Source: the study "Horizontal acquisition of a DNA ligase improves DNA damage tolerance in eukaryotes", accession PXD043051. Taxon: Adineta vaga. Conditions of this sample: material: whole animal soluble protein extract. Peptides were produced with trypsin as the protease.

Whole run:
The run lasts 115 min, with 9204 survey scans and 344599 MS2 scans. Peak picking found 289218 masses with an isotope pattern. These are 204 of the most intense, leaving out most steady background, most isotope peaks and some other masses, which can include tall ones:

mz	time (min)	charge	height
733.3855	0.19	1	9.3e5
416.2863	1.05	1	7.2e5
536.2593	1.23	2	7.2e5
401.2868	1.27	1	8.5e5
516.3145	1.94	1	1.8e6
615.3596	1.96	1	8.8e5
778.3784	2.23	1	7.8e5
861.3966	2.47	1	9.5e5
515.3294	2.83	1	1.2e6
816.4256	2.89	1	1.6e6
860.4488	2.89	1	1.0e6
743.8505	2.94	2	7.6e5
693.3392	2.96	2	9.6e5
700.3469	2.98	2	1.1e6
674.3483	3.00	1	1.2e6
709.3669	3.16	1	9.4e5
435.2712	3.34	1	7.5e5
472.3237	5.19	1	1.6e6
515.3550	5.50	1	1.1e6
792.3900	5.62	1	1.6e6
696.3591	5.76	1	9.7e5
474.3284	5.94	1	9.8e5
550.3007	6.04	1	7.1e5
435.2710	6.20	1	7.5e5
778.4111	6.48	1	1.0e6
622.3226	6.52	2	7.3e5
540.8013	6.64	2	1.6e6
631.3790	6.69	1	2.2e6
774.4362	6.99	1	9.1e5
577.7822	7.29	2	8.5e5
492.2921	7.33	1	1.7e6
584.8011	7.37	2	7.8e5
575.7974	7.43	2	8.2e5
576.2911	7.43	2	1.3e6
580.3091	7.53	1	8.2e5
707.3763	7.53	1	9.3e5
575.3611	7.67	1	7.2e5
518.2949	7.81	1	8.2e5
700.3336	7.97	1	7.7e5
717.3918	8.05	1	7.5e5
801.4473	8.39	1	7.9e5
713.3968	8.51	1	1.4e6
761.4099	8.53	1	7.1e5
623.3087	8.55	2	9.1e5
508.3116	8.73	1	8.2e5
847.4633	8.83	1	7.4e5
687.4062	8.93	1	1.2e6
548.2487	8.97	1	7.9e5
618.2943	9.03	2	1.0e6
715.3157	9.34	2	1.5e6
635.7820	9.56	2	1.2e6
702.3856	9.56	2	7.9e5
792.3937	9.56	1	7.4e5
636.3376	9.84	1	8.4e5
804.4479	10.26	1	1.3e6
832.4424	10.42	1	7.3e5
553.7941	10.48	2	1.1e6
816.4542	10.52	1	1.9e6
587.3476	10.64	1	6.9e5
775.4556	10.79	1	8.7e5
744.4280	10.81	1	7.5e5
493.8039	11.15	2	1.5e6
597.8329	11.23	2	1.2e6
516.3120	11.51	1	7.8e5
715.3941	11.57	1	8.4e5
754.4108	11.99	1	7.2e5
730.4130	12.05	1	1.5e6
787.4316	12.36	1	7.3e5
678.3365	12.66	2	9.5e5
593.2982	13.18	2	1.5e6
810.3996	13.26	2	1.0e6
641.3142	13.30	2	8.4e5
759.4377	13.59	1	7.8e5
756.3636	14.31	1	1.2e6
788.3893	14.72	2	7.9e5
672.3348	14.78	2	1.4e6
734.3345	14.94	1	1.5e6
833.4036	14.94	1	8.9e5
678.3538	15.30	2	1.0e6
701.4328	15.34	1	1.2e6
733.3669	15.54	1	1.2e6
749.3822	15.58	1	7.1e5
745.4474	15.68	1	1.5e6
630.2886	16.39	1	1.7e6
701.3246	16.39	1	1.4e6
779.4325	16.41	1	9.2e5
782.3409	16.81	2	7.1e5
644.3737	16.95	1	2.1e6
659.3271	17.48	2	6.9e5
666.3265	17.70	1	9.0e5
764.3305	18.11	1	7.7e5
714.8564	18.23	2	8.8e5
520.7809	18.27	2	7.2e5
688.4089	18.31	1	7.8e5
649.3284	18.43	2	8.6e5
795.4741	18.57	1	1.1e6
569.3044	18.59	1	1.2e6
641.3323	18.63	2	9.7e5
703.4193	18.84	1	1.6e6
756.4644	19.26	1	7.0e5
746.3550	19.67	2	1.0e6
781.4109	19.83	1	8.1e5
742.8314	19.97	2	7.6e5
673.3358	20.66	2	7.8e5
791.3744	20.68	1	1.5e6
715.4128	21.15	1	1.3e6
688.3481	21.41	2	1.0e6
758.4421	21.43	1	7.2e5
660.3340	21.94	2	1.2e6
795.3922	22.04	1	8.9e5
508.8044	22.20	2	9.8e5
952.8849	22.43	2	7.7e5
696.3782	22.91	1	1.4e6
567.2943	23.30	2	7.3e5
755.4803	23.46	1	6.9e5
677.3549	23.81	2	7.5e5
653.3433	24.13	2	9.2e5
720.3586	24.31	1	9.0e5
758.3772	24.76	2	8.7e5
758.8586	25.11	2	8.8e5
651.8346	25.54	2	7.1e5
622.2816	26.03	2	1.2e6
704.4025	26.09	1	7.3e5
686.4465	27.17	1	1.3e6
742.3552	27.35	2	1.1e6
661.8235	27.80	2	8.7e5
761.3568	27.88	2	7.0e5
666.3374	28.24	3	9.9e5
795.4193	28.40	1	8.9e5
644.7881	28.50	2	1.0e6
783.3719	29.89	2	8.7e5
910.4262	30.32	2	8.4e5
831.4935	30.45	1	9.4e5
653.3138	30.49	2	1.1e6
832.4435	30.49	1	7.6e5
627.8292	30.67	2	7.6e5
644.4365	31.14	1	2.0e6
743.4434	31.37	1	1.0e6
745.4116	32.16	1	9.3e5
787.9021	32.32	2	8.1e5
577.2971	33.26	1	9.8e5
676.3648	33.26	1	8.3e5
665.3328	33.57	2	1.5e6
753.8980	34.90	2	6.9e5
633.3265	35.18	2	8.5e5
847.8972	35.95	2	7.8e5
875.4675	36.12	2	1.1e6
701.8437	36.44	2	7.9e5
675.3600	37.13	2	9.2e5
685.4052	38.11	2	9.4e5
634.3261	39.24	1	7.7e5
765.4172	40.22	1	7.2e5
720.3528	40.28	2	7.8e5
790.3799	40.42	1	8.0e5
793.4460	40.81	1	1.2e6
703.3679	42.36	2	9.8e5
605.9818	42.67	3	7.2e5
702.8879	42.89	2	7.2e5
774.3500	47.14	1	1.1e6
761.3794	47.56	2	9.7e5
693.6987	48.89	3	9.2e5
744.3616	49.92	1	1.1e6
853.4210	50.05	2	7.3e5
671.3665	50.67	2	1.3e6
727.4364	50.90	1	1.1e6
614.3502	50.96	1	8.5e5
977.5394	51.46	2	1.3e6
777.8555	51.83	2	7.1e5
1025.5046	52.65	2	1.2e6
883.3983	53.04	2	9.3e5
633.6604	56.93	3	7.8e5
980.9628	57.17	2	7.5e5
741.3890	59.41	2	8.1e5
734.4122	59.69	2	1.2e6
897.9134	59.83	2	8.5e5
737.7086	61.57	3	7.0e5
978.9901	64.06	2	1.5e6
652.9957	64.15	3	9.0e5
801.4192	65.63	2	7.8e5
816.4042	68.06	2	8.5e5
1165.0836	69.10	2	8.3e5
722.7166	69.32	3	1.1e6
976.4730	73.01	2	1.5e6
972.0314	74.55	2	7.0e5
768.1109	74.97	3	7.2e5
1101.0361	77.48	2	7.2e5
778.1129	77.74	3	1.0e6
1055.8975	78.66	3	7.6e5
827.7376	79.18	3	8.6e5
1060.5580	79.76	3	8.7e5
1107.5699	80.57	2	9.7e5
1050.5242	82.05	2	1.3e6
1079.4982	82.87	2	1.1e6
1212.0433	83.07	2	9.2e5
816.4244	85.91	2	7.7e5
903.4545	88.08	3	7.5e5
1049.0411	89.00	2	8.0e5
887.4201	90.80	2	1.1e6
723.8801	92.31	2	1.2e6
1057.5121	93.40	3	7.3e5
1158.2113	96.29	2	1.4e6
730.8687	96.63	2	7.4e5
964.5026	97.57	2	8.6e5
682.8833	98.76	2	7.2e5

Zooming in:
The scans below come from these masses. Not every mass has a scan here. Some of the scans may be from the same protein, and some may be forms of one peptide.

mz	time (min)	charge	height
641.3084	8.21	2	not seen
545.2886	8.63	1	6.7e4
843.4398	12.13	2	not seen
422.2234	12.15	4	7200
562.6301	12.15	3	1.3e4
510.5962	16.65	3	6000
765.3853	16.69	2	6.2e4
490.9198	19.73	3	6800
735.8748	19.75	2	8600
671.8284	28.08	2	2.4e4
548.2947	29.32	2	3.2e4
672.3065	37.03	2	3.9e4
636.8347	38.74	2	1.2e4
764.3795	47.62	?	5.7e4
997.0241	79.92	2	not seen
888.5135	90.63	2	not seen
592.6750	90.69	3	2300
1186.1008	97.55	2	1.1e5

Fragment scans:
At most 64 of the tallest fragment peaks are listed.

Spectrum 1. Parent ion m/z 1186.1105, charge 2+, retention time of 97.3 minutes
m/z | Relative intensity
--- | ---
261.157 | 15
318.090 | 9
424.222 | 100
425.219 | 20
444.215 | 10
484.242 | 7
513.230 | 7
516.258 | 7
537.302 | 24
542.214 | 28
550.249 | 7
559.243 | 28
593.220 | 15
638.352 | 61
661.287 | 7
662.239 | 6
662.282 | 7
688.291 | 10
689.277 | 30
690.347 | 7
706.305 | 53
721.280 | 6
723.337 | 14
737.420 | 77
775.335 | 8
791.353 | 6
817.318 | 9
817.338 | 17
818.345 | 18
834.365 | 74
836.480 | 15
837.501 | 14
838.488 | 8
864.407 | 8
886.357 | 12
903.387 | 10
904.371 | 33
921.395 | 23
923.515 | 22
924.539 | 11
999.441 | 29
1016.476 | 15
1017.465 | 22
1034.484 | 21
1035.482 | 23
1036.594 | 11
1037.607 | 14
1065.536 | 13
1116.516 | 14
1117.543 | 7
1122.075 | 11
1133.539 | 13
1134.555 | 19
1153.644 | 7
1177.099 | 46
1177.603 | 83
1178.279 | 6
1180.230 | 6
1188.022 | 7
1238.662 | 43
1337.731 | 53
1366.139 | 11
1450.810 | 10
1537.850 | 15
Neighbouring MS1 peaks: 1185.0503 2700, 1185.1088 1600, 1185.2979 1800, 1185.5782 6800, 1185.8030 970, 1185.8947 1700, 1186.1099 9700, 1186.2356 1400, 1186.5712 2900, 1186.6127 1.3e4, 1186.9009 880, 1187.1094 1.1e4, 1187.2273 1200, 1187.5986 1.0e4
Annotation: 261.157 -> y3; 424.222 -> y4; 537.302 -> y5; 638.352 -> y6; 737.420 -> y7; 836.480 -> y8; 923.515 -> y9; 1036.594 -> y10; 1238.662 -> y12; 1337.731 -> y13; 1450.810 -> y14; 1537.850 -> y15; 1065.536 -> y20^2+; 1122.075 -> y21^2+; 444.215 -> b4; 559.243 -> b5; 706.305 -> b6; 834.365 -> b7; 921.395 -> b8; 1034.484 -> b9; 1133.539 -> b10; 542.214 -> b5-17; 688.291 -> b6-18; 689.277 -> b6-17; 817.338 -> b7-17; 903.387 -> b8-18; 904.371 -> b8-17; 1016.476 -> b9-18; 1017.465 -> b9-17; 1116.516 -> b10-17; 1177.099 -> precursor-18^2+; 1177.603 -> precursor-17^2+; 1035.482 -> b9 isotope
Candidate: QISDDFQSIVSDLSVVTIYGGK
Reliability: firm, 99%

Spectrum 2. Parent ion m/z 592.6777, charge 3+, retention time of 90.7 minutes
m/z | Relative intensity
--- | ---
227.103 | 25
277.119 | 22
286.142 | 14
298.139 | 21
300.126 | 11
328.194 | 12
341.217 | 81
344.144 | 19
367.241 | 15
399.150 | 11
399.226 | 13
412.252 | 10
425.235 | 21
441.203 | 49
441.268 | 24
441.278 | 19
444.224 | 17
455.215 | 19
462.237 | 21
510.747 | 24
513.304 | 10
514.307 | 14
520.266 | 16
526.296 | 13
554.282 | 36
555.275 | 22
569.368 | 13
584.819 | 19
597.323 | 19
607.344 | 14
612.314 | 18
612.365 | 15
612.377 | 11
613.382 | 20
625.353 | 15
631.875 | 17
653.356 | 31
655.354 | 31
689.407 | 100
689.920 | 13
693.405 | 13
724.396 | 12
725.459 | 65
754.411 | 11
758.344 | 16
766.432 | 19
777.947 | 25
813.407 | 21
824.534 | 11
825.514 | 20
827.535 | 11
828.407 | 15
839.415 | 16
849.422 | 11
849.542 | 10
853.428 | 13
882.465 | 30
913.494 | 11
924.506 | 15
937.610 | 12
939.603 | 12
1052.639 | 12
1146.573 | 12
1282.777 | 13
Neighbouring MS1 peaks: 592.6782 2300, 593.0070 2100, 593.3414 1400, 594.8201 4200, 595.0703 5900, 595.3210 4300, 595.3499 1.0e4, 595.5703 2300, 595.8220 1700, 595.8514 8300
Annotation: 341.217 -> y3; 412.252 -> y4; 513.304 -> y5; 612.377 -> y6; 725.459 -> y7; 824.534 -> y8; 937.610 -> y9; 1052.639 -> y10; 689.407 -> y13^2+; 286.142 -> b3; 399.226 -> b4; 724.396 -> b7; 839.415 -> b8; 631.875 -> y12-18^2+; 344.144 -> internal EVD; 441.203 -> internal PEVD; 455.215 -> internal DIPE; 554.282 -> internal PEVDL; 653.356 -> internal PEVDLV
Candidate: GLDIPEVDLVLVTAPPK
Reliability: firm, 99%

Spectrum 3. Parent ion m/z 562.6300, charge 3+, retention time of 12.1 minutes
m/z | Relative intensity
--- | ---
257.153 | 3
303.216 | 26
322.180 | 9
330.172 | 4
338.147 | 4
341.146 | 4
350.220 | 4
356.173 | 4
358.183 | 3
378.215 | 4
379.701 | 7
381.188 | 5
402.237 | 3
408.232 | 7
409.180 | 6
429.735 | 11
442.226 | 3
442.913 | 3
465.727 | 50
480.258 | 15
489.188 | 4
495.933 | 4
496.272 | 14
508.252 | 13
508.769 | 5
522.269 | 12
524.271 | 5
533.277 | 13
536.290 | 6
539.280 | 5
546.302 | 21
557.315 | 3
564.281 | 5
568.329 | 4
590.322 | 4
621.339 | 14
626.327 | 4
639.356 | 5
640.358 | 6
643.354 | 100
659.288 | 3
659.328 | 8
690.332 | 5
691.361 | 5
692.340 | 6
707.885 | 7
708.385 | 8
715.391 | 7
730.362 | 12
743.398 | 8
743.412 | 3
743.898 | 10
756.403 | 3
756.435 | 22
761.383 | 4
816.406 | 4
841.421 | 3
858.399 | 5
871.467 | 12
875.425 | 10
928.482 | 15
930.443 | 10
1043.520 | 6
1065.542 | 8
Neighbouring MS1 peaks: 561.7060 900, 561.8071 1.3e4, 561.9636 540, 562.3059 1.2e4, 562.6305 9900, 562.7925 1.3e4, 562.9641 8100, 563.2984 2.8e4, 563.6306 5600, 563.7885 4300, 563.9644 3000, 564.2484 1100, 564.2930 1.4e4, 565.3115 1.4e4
Annotation: 303.216 -> y2; 546.302 -> y4; 643.354 -> y5; 322.180 -> y5^2+; 756.435 -> y6; 871.467 -> y7; 928.482 -> y8; 1065.542 -> y9; 533.277 -> y9^2+; 639.356 -> y11^2+; 707.885 -> y12^2+; 743.398 -> y13^2+; 409.180 -> b4; 508.252 -> b5; 621.339 -> b6; 379.701 -> b7^2+; 930.443 -> b9; 465.727 -> b9^2+; 1043.520 -> b10; 522.269 -> b10^2+; 692.340 -> b13^2+; 626.327 -> y5-17; 524.271 -> y9-18^2+; 381.188 -> a4; 480.258 -> a5; 338.147 -> internal EAH; 341.146 -> internal PQD; 350.220 -> internal HVL; 708.385 -> y12^2+ isotope; 743.898 -> y13^2+ isotope
Candidate: AEAHVLHGDIPQDKR
Reliability: firm, 99%

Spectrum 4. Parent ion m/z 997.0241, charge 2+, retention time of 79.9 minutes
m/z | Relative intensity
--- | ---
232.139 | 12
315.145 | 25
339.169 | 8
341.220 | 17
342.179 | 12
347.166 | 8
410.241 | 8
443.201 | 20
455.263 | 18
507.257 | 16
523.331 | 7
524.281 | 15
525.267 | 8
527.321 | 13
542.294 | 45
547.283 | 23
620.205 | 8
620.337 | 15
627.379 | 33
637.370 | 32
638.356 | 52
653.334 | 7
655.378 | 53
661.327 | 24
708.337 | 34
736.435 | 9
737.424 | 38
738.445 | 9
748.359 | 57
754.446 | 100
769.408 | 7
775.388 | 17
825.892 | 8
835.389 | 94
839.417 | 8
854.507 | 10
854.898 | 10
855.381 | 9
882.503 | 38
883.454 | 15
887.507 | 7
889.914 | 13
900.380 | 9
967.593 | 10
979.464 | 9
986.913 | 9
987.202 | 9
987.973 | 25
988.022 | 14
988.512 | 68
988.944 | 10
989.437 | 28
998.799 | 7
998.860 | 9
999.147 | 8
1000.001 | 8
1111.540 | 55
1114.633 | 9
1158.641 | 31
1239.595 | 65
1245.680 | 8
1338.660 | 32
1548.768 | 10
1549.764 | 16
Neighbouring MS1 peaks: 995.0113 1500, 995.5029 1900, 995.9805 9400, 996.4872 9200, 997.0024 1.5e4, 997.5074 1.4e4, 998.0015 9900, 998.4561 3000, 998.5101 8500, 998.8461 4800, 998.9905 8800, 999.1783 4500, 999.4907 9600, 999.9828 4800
Annotation: 232.139 -> y2; 347.166 -> y3; 547.283 -> y5; 661.327 -> y6; 748.359 -> y7; 835.389 -> y8; 1111.540 -> y10; 1239.595 -> y11; 1338.660 -> y12; 883.454 -> y16^2+; 341.220 -> b4; 455.263 -> b5; 542.294 -> b6; 655.378 -> b7; 754.446 -> b8; 882.503 -> b9; 1158.641 -> b11; 1245.680 -> b12; 524.281 -> b6-18; 525.267 -> b6-17; 637.370 -> b7-18; 638.356 -> b7-17; 736.435 -> b8-18; 737.424 -> b8-17; 627.379 -> a7; 854.507 -> a9; 988.022 -> precursor-18^2+; 988.512 -> precursor-17^2+
Candidate: AGVINSLVQIYSSNSLDGR
Reliability: firm, 99%

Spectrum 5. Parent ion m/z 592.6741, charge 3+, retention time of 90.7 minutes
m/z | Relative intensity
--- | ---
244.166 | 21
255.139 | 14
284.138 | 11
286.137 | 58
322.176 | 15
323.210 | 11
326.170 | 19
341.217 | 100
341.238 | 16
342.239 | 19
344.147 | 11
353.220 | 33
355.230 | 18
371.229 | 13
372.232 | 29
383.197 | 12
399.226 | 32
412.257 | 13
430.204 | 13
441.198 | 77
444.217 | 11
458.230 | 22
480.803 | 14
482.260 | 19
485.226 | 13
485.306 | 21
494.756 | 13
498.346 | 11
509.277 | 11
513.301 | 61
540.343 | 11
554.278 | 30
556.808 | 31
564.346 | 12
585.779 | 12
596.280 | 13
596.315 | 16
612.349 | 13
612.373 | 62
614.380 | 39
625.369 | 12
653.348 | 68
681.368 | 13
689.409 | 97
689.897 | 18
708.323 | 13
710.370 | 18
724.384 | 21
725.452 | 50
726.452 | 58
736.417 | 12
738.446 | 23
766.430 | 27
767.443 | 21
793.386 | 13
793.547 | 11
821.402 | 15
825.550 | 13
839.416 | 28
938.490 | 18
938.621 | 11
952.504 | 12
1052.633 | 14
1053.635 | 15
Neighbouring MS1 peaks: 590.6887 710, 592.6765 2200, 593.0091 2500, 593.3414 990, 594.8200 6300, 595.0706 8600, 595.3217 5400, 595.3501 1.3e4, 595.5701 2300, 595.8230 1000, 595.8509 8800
Same precursor as scan 2 and at about the same time. Shared peaks include that scan's b8, y3, y4, y5, y6, y7, y10 and y13^2+.
Annotation: 244.166 -> y2; 341.217 -> y3; 412.257 -> y4; 513.301 -> y5; 612.373 -> y6; 725.452 -> y7; 1052.633 -> y10; 689.409 -> y13^2+; 286.137 -> b3; 399.226 -> b4; 724.384 -> b7; 839.416 -> b8; 952.504 -> b9; 323.210 -> y3-18; 821.402 -> b8-18; 371.229 -> a4; 326.170 -> internal DIP; 344.147 -> internal EVD; 441.198 -> internal PEVD; 653.348 -> internal PEVDLV; 1053.635 -> y10 isotope
Candidate: GLDIPEVDLVLVTAPPK
Reliability: firm, 99%

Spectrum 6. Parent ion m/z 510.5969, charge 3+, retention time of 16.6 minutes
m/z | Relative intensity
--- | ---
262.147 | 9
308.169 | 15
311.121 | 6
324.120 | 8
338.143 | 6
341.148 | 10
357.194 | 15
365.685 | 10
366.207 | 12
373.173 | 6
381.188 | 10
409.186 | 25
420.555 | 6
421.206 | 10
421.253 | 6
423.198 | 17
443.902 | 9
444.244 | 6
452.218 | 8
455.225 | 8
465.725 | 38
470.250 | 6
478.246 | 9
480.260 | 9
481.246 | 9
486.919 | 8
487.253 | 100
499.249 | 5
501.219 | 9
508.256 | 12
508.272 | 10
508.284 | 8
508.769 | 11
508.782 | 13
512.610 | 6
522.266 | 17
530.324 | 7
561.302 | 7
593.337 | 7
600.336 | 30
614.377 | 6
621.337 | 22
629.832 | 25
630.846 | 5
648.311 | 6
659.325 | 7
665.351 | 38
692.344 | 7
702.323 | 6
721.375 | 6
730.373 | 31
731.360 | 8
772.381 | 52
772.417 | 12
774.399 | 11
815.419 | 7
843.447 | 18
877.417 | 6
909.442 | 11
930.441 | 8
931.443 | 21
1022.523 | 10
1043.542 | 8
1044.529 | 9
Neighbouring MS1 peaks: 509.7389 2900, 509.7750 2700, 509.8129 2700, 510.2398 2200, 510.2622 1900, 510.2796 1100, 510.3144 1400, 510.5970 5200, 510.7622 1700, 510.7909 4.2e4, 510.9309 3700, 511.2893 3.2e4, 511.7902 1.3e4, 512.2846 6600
Against scan 3, the neutral mass is about 156.10 Da lighter. The peaks in common include that scan's b4, b5, b6, b9, b9^2+, b10, b10^2+ and b13^2+. Shifted by that mass, divided by the ion's charge: that scan's y5 to 487.253 (y4 here), y6 to 600.336 (y5 here), y8 to 772.381 (y7 here), y9 to 909.442 (y8 here), y9^2+ to 455.225 (y8^2+ here).
Annotation: 487.253 -> y4; 600.336 -> y5; 772.381 -> y7; 909.442 -> y8; 455.225 -> y8^2+; 1022.523 -> y9; 561.302 -> y10^2+; 629.832 -> y11^2+; 665.351 -> y12^2+; 443.902 -> y12^3+; 486.919 -> y13^3+; 409.186 -> b4; 508.256 -> b5; 621.337 -> b6; 815.419 -> b8; 930.441 -> b9; 465.725 -> b9^2+; 1043.542 -> b10; 522.266 -> b10^2+; 692.344 -> b13^2+; 373.173 -> y3-17; 381.188 -> a4; 480.260 -> a5; 341.148 -> internal PQD; 421.253 -> internal AHVL; 423.198 -> internal LHGD
Candidate: AEAHVLHGDIPQDK
Reliability: firm, 99%

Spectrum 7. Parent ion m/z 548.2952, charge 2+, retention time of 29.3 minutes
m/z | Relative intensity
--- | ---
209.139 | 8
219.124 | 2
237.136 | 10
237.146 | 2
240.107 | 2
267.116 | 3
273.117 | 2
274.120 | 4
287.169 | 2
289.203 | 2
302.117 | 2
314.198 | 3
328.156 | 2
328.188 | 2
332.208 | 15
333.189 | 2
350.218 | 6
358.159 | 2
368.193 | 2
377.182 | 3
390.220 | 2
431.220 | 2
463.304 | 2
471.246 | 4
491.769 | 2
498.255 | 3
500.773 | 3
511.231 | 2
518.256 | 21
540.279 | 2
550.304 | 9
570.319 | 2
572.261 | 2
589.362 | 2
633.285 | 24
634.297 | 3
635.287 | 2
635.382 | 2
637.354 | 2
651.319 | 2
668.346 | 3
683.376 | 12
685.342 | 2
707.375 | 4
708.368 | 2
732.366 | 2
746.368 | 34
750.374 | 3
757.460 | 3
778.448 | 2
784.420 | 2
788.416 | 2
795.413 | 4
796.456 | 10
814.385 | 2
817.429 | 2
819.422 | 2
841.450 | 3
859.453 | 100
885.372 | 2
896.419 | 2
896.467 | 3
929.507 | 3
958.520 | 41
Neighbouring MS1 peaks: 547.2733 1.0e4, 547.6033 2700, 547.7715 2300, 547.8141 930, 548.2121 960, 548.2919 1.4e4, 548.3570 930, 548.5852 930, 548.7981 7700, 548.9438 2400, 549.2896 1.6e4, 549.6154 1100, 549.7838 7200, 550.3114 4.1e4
Annotation: 518.256 -> y4; 633.285 -> y5; 746.368 -> y6; 859.453 -> y7; 958.520 -> y8; 237.136 -> b2; 350.218 -> b3; 463.304 -> b4; 707.375 -> b6; 273.117 -> y2-17; 841.450 -> y7-18; 471.246 -> y8-17^2+; 219.124 -> b2-18; 332.208 -> b3-18; 209.139 -> a2; 358.159 -> internal LDE
Candidate: HVILDEVDR
Reliability: firm, 99%

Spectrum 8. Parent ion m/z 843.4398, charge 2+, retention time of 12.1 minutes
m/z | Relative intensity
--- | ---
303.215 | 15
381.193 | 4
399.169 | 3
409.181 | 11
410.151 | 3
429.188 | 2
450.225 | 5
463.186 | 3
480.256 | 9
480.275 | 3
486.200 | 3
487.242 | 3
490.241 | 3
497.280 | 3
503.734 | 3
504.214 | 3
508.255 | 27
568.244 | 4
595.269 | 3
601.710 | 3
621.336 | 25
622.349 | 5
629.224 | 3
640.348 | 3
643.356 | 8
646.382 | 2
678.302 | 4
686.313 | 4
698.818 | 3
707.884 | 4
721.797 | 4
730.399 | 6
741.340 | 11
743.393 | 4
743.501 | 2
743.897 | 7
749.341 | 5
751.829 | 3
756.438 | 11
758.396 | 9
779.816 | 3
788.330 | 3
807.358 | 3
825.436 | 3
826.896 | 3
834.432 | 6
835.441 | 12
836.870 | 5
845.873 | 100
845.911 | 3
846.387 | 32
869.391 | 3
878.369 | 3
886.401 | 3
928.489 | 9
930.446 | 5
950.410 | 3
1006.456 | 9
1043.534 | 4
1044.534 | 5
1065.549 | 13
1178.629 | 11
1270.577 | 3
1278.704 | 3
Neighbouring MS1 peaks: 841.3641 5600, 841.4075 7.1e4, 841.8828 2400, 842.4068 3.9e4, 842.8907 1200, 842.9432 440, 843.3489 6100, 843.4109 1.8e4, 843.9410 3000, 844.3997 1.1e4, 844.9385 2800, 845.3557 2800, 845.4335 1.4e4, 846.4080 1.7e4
Same neutral mass as scan 3, in a different charge state and at about the same time. The peaks in common include scan 3's b10, y2, y5, y6, y8, y9, y12^2+ and y13^2+.
Annotation: 303.215 -> y2; 643.356 -> y5; 756.438 -> y6; 928.489 -> y8; 1065.549 -> y9; 1178.629 -> y10; 707.884 -> y12^2+; 743.393 -> y13^2+; 409.181 -> b4; 508.255 -> b5; 621.336 -> b6; 758.396 -> b7; 930.446 -> b9; 1043.534 -> b10; 490.241 -> b5-18; 480.256 -> a5; 730.399 -> a7; 834.432 -> precursor-18^2+; 743.897 -> y13^2+ isotope; 1044.534 -> b10 isotope
Candidate: AEAHVLHGDIPQDKR
Reliability: firm, 99%

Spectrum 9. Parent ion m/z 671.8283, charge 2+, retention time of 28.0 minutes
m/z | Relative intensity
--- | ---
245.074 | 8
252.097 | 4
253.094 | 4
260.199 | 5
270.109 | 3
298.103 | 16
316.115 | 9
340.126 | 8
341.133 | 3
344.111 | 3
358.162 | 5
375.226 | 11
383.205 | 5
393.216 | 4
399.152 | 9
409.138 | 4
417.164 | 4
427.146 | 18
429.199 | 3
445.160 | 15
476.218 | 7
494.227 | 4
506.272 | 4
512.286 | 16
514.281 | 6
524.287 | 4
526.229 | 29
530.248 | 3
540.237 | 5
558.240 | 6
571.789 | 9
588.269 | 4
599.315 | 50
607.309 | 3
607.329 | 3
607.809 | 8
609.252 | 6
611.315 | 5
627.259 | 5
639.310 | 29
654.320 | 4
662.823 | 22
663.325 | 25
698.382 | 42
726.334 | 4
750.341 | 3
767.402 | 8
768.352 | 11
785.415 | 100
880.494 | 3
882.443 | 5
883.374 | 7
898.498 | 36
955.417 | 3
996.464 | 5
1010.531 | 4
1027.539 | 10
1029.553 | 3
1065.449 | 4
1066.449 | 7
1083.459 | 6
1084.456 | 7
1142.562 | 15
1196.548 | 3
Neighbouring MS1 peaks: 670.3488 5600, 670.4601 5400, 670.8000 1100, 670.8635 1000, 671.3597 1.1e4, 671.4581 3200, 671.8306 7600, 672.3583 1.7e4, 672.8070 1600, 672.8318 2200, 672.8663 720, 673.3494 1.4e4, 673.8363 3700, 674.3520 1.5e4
Annotation: 260.199 -> y2; 375.226 -> y3; 512.286 -> y4; 599.315 -> y5; 698.382 -> y6; 785.415 -> y7; 393.216 -> y7^2+; 898.498 -> y8; 1027.539 -> y9; 514.281 -> y9^2+; 1142.562 -> y10; 571.789 -> y10^2+; 607.309 -> y11^2+; 316.115 -> b3; 445.160 -> b4; 558.240 -> b5; 1083.459 -> b10; 1196.548 -> b11; 767.402 -> y7-18; 880.494 -> y8-18; 1010.531 -> y9-17; 298.103 -> b3-18; 427.146 -> b4-18; 540.237 -> b5-18; 627.259 -> b6-18; 726.334 -> b7-18; 1065.449 -> b10-18; 417.164 -> a4; 530.248 -> a5; 662.823 -> precursor-18^2+; 663.325 -> precursor-17^2+; 253.094 -> internal HD; 340.126 -> internal SHD; 358.162 -> internal DEL; 429.199 -> internal ADEL; 1084.456 -> b10 isotope
Candidate: EADELSVSHDIK
Reliability: firm, 99%

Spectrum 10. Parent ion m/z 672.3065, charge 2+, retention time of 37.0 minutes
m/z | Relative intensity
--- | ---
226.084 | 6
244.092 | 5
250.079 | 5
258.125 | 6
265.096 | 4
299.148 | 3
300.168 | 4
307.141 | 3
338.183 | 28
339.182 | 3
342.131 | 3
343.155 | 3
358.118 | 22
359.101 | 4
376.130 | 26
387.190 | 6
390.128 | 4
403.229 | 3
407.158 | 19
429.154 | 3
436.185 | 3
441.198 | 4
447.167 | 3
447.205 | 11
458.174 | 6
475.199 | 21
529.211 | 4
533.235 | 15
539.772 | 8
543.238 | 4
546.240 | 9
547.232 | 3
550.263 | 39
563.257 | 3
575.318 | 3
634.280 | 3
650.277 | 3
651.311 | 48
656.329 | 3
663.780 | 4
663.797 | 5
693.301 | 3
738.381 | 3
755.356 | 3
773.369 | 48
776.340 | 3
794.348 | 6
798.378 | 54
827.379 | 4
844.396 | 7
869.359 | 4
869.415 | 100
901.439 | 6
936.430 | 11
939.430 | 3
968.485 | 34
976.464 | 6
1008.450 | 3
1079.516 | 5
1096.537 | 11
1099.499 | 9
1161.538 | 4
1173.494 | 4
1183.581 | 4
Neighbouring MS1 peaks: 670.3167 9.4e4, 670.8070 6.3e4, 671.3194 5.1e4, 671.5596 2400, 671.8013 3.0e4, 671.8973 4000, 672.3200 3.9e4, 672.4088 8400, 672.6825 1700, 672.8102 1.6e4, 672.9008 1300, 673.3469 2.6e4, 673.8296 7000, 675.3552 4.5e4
Annotation: 338.183 -> y2; 550.263 -> y4; 651.311 -> y5; 798.378 -> y6; 869.415 -> y7; 968.485 -> y8; 1096.537 -> y9; 1183.581 -> y10; 376.130 -> b3; 475.199 -> b4; 546.240 -> b5; 693.301 -> b6; 794.348 -> b7; 436.185 -> y3-17; 533.235 -> y4-17; 634.280 -> y5-17; 1079.516 -> y9-17; 539.772 -> y9-18^2+; 358.118 -> b3-18; 359.101 -> b3-17; 458.174 -> b4-17; 529.211 -> b5-17; 776.340 -> b7-18; 447.205 -> a4; 663.797 -> precursor-17^2+
Candidate: C(+57.02)SQVAFTPDYR
Reliability: firm, 99%

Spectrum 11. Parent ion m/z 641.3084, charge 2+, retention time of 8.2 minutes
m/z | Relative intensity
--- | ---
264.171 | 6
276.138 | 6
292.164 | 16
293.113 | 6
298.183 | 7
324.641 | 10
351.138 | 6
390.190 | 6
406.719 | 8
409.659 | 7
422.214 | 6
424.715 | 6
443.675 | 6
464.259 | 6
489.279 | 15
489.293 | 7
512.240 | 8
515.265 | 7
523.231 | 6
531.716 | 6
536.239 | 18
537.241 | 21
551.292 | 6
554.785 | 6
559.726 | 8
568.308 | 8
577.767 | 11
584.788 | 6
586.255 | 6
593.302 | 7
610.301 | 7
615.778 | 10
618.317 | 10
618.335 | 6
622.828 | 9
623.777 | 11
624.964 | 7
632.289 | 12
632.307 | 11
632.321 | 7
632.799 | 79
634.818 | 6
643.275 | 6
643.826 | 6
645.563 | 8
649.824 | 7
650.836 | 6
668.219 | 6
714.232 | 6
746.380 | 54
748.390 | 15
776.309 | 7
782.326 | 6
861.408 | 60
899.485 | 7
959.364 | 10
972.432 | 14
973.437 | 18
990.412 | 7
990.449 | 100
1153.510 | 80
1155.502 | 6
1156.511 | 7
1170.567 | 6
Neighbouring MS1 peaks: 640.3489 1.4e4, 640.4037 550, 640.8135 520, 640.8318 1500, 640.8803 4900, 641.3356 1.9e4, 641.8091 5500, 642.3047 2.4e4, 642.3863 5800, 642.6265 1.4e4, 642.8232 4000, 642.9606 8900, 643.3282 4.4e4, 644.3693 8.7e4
Annotation: 489.279 -> y4; 618.317 -> y5; 746.380 -> y6; 861.408 -> y7; 990.449 -> y8; 1153.510 -> y9; 292.164 -> b2; 536.239 -> b4; 972.432 -> y8-18; 776.309 -> b6-17; 264.171 -> a2; 632.307 -> precursor-18^2+; 632.799 -> precursor-17^2+; 293.113 -> internal YE
Candidate: KYEDQENSIR
Reliability: firm, 99%

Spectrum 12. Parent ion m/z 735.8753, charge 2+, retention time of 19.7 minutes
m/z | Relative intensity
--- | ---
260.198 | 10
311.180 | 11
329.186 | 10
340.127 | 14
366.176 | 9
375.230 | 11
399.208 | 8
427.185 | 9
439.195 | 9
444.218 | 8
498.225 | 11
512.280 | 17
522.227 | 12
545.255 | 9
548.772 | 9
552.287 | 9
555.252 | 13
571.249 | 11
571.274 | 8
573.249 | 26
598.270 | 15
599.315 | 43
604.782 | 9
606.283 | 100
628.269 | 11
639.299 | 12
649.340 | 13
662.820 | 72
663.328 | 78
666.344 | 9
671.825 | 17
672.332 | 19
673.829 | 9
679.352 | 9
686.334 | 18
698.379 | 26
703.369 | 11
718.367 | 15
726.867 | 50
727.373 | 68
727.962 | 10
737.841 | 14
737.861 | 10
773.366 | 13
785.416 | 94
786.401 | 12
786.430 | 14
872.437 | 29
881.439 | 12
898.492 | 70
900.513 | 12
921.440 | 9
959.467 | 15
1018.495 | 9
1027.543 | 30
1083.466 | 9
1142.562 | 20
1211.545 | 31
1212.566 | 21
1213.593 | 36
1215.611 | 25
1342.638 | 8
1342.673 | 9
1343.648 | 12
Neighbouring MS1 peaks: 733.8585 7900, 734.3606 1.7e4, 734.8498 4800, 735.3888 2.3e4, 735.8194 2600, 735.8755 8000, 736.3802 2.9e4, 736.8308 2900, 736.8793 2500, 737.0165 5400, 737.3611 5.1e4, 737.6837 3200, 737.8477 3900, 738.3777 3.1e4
Relative to scan 9, the neutral mass is about 128.09 Da heavier. The peaks in common include scan 9's y3, y4, y5, y6, y7, y8, y9 and y10. Shifted by that mass: that scan's b4 to 573.249 (b5 here), b5 to 686.334 (b6 here), b10 to 1211.545 (b11 here).
Annotation: 260.198 -> y2; 375.230 -> y3; 512.280 -> y4; 599.315 -> y5; 698.379 -> y6; 785.416 -> y7; 898.492 -> y8; 1027.543 -> y9; 1142.562 -> y10; 1213.593 -> y11; 1342.638 -> y12; 671.825 -> y12^2+; 329.186 -> b3; 573.249 -> b5; 686.334 -> b6; 773.366 -> b7; 872.437 -> b8; 959.467 -> b9; 548.772 -> b10^2+; 1211.545 -> b11; 606.283 -> b11^2+; 662.820 -> b12^2+; 427.185 -> b4-17; 555.252 -> b5-18; 545.255 -> a5; 726.867 -> precursor-18^2+; 727.373 -> precursor-17^2+; 340.127 -> internal SHD; 366.176 -> internal HDI; 439.195 -> internal VSHD; 672.332 -> y12^2+ isotope; 1343.648 -> y12 isotope
Candidate: KEADELSVSHDIK
Reliability: firm, 99%

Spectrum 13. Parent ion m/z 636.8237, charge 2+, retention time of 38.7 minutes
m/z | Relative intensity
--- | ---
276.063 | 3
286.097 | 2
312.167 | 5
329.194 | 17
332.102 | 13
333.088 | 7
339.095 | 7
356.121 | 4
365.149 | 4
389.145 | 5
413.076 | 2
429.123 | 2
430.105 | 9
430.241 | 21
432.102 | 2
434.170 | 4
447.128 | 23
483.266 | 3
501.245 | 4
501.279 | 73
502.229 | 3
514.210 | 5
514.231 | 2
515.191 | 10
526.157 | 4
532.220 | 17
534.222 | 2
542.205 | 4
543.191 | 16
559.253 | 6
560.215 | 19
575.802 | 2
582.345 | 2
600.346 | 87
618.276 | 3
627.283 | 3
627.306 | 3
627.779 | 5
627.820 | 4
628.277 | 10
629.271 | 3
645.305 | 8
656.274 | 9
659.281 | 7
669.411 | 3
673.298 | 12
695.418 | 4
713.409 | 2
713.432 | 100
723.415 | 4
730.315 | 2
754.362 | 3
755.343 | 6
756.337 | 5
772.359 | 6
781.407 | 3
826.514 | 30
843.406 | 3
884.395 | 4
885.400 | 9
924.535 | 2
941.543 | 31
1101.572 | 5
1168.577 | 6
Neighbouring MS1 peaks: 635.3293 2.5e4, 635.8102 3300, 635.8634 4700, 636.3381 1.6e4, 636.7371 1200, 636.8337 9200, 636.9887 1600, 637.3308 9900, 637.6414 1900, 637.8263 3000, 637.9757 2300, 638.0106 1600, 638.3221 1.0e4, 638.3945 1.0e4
Annotation: 329.194 -> y3; 430.241 -> y4; 501.279 -> y5; 600.346 -> y6; 713.432 -> y7; 826.514 -> y8; 941.543 -> y9; 1101.572 -> y10; 332.102 -> b3; 447.128 -> b4; 560.215 -> b5; 673.298 -> b6; 772.359 -> b7; 843.406 -> b8; 312.167 -> y3-17; 483.266 -> y5-18; 695.418 -> y7-18; 429.123 -> b4-18; 430.105 -> b4-17; 542.205 -> b5-18; 543.191 -> b5-17; 656.274 -> b6-17; 754.362 -> b7-18; 755.343 -> b7-17; 532.220 -> a5; 645.305 -> a6; 627.820 -> precursor-18^2+; 276.063 -> internal C(+57.02)D; 333.088 -> internal GC(+57.02)D
Candidate: NGC(+57.02)DILVATPGR
Reliability: tentative, 50%
Other contenders: NGC(+57.02)DIIVATPGR [tentative, 50%]
Mass alone cannot separate the I and L versions.

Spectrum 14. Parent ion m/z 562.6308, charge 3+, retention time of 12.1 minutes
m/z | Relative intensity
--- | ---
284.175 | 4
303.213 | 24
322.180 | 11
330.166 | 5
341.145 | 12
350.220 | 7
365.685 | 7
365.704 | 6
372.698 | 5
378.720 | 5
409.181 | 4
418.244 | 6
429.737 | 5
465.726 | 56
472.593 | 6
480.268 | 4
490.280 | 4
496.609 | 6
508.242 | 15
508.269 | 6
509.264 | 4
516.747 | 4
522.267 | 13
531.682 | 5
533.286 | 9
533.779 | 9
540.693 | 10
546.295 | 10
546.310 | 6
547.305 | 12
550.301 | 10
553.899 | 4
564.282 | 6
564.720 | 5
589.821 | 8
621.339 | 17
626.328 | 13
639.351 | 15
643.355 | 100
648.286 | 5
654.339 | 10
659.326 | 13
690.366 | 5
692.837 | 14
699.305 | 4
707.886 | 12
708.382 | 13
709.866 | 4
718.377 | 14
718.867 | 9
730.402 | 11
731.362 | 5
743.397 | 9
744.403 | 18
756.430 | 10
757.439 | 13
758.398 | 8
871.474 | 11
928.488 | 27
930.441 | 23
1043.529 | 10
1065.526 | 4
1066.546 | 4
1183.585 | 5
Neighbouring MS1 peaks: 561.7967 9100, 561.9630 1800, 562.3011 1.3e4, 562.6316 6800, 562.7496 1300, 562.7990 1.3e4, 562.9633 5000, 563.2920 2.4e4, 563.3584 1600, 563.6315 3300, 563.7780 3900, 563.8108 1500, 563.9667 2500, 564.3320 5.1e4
Same precursor as scan 3 and at about the same time. Shared peaks include that scan's y5^2+, y6, y7, y8, y9, y11^2+, y12^2+ and y13^2+.
Annotation: 303.213 -> y2; 418.244 -> y3; 546.295 -> y4; 643.355 -> y5; 322.180 -> y5^2+; 756.430 -> y6; 378.720 -> y6^2+; 871.474 -> y7; 928.488 -> y8; 1065.526 -> y9; 589.821 -> y10^2+; 639.351 -> y11^2+; 707.886 -> y12^2+; 743.397 -> y13^2+; 409.181 -> b4; 508.242 -> b5; 621.339 -> b6; 758.398 -> b7; 930.441 -> b9; 465.726 -> b9^2+; 1043.529 -> b10; 522.267 -> b10^2+; 626.328 -> y5-17; 730.402 -> a7; 341.145 -> internal PQD; 350.220 -> internal HVL; 708.382 -> y12^2+ isotope
Candidate: AEAHVLHGDIPQDKR
Reliability: firm, 99%

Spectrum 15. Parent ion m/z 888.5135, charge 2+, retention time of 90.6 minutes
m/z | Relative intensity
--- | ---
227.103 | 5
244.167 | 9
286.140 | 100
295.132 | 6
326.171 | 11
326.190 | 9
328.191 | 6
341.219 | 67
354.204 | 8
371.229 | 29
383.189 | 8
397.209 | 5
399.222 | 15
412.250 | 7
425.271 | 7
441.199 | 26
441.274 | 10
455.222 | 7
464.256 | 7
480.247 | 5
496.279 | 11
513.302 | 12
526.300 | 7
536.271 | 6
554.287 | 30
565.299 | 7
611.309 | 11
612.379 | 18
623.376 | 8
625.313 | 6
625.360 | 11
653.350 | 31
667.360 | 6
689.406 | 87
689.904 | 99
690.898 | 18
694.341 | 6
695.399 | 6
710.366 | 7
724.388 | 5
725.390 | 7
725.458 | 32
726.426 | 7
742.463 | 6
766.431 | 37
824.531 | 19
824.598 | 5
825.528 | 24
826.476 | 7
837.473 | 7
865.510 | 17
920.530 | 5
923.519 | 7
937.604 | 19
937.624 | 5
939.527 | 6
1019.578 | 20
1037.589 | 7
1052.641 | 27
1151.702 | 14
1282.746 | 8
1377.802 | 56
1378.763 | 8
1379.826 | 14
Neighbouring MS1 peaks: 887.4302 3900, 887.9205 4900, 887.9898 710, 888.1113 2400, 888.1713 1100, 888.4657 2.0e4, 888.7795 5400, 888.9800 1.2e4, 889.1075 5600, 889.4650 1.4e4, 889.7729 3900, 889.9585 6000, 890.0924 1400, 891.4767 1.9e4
Same neutral mass as scan 2, in a different charge state and at about the same time. The peaks in common include scan 2's y4, y5, y6, y7, y8, y9, y10 and y13^2+.
Annotation: 244.167 -> y2; 341.219 -> y3; 412.250 -> y4; 513.302 -> y5; 612.379 -> y6; 725.458 -> y7; 824.531 -> y8; 937.604 -> y9; 1052.641 -> y10; 1151.702 -> y11; 1377.802 -> y13; 689.406 -> y13^2+; 286.140 -> b3; 399.222 -> b4; 496.279 -> b5; 625.313 -> b6; 724.388 -> b7; 371.229 -> a4; 227.103 -> internal PE; 326.171 -> internal DIP; 441.199 -> internal PEVD; 441.274 -> internal DLVL; 554.287 -> internal PEVDL; 653.350 -> internal PEVDLV; 689.904 -> y13^2+ isotope
Candidate: GLDIPEVDLVLVTAPPK
Reliability: firm, 99%

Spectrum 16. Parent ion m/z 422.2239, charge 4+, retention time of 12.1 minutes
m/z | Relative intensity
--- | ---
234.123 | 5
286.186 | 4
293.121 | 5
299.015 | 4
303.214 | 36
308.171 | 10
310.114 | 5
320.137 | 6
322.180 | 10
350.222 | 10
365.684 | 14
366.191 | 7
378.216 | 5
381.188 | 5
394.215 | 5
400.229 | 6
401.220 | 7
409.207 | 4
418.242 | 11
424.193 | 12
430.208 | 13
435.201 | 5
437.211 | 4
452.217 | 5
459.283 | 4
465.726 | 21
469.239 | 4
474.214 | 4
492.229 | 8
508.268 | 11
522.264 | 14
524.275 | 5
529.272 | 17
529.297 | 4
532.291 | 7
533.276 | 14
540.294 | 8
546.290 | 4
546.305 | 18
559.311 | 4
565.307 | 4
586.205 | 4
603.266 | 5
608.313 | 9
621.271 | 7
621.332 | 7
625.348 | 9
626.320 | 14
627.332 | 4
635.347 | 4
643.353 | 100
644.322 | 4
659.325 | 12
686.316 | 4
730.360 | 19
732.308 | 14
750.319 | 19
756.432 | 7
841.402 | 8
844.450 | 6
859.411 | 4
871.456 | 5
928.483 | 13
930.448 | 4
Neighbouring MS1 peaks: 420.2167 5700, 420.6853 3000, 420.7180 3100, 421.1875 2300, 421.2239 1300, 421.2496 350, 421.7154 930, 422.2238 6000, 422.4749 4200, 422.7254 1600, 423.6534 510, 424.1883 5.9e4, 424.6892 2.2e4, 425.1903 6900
Same neutral mass as scan 8, in a different charge state and at about the same time. Shared peaks include that scan's b6, b9, y2, y5, y6 and y8.
Annotation: 303.214 -> y2; 418.242 -> y3; 546.305 -> y4; 643.353 -> y5; 322.180 -> y5^2+; 756.432 -> y6; 871.456 -> y7; 928.483 -> y8; 533.276 -> y9^2+; 621.332 -> b6; 930.448 -> b9; 465.726 -> b9^2+; 522.264 -> b10^2+; 286.186 -> y2-17; 400.229 -> y3-18; 401.220 -> y3-17; 529.272 -> y4-17; 625.348 -> y5-18; 626.320 -> y5-17; 524.275 -> y9-18^2+; 308.171 -> internal AHV; 310.114 -> internal HGD; 350.222 -> internal HVL; 437.211 -> internal EAHV; 469.239 -> internal PQDK
Candidate: AEAHVLHGDIPQDKR
Reliability: firm, 99%

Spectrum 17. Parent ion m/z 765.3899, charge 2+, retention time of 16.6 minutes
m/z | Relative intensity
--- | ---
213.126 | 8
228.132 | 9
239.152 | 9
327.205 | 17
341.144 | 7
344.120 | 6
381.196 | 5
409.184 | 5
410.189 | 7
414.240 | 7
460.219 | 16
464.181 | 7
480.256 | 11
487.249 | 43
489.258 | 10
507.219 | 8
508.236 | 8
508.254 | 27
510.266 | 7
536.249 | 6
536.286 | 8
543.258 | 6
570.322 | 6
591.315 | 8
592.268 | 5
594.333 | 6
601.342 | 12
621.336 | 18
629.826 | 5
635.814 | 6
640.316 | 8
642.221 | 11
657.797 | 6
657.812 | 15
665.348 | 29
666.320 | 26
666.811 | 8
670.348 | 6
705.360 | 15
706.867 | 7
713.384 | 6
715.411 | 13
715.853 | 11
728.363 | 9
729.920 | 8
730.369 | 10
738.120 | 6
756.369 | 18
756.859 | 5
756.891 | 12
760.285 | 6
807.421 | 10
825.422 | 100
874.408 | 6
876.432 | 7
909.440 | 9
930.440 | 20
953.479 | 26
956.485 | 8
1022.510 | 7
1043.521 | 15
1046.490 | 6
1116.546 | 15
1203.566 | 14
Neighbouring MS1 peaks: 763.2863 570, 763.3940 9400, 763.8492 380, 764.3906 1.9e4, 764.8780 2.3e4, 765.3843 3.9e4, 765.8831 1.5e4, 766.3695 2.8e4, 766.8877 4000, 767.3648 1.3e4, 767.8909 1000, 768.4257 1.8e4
Same neutral mass as scan 6, in a different charge state and at about the same time. The peaks in common include that scan's b6, b9, b10, y4, y8, y9, y11^2+ and y12^2+.
Annotation: 487.249 -> y4; 909.440 -> y8; 1022.510 -> y9; 629.826 -> y11^2+; 665.348 -> y12^2+; 409.184 -> b4; 508.254 -> b5; 621.336 -> b6; 930.440 -> b9; 1043.521 -> b10; 480.256 -> a5; 756.369 -> precursor-18^2+; 341.144 -> internal PQD
Candidate: AEAHVLHGDIPQDK
Reliability: firm, 99%

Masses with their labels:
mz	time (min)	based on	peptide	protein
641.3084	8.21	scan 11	KYEDQENSIR	RNA helicase (A0A813RS35)
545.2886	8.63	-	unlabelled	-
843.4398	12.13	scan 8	AEAHVLHGDIPQDKR	RNA helicase (A0A813RS35)
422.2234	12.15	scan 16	AEAHVLHGDIPQDKR	RNA helicase (A0A813RS35)
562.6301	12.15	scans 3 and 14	AEAHVLHGDIPQDKR	RNA helicase (A0A813RS35)
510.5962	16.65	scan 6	AEAHVLHGDIPQDK	RNA helicase (A0A813RS35)
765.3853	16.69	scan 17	AEAHVLHGDIPQDK	RNA helicase (A0A813RS35)
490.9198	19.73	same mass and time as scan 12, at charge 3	KEADELSVSHDIK	RNA helicase (A0A813RS35)
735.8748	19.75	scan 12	KEADELSVSHDIK	RNA helicase (A0A813RS35)
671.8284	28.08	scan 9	EADELSVSHDIK	RNA helicase (A0A813RS35)
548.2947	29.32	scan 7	HVILDEVDR	a variant or close relative of RNA helicase (A0A813RS35)
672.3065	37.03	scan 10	C(+57.02)SQVAFTPDYR	RNA helicase (A0A813RS35)
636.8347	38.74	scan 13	NGC(+57.02)DILVATPGR (I or L uncertain)	RNA helicase (A0A813RS35)
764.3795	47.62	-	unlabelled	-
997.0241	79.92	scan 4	AGVINSLVQIYSSNSLDGR	a variant or close relative of RNA helicase (A0A813RS35)
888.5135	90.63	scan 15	GLDIPEVDLVLVTAPPK	RNA helicase (A0A813RS35)
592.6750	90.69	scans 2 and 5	GLDIPEVDLVLVTAPPK	RNA helicase (A0A813RS35)
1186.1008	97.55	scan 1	QISDDFQSIVSDLSVVTIYGGK	RNA helicase (A0A813RS35)

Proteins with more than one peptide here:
- Scans 1, 2, 3, 4, 5, 6, 7, 8, 9, 10, 11, 12, 13, 14, 15, 16 and 17: 11 peptides of RNA helicase (EDS130_LOCUS4248, A0A813RS35, Adineta ricciae) or of its close relatives.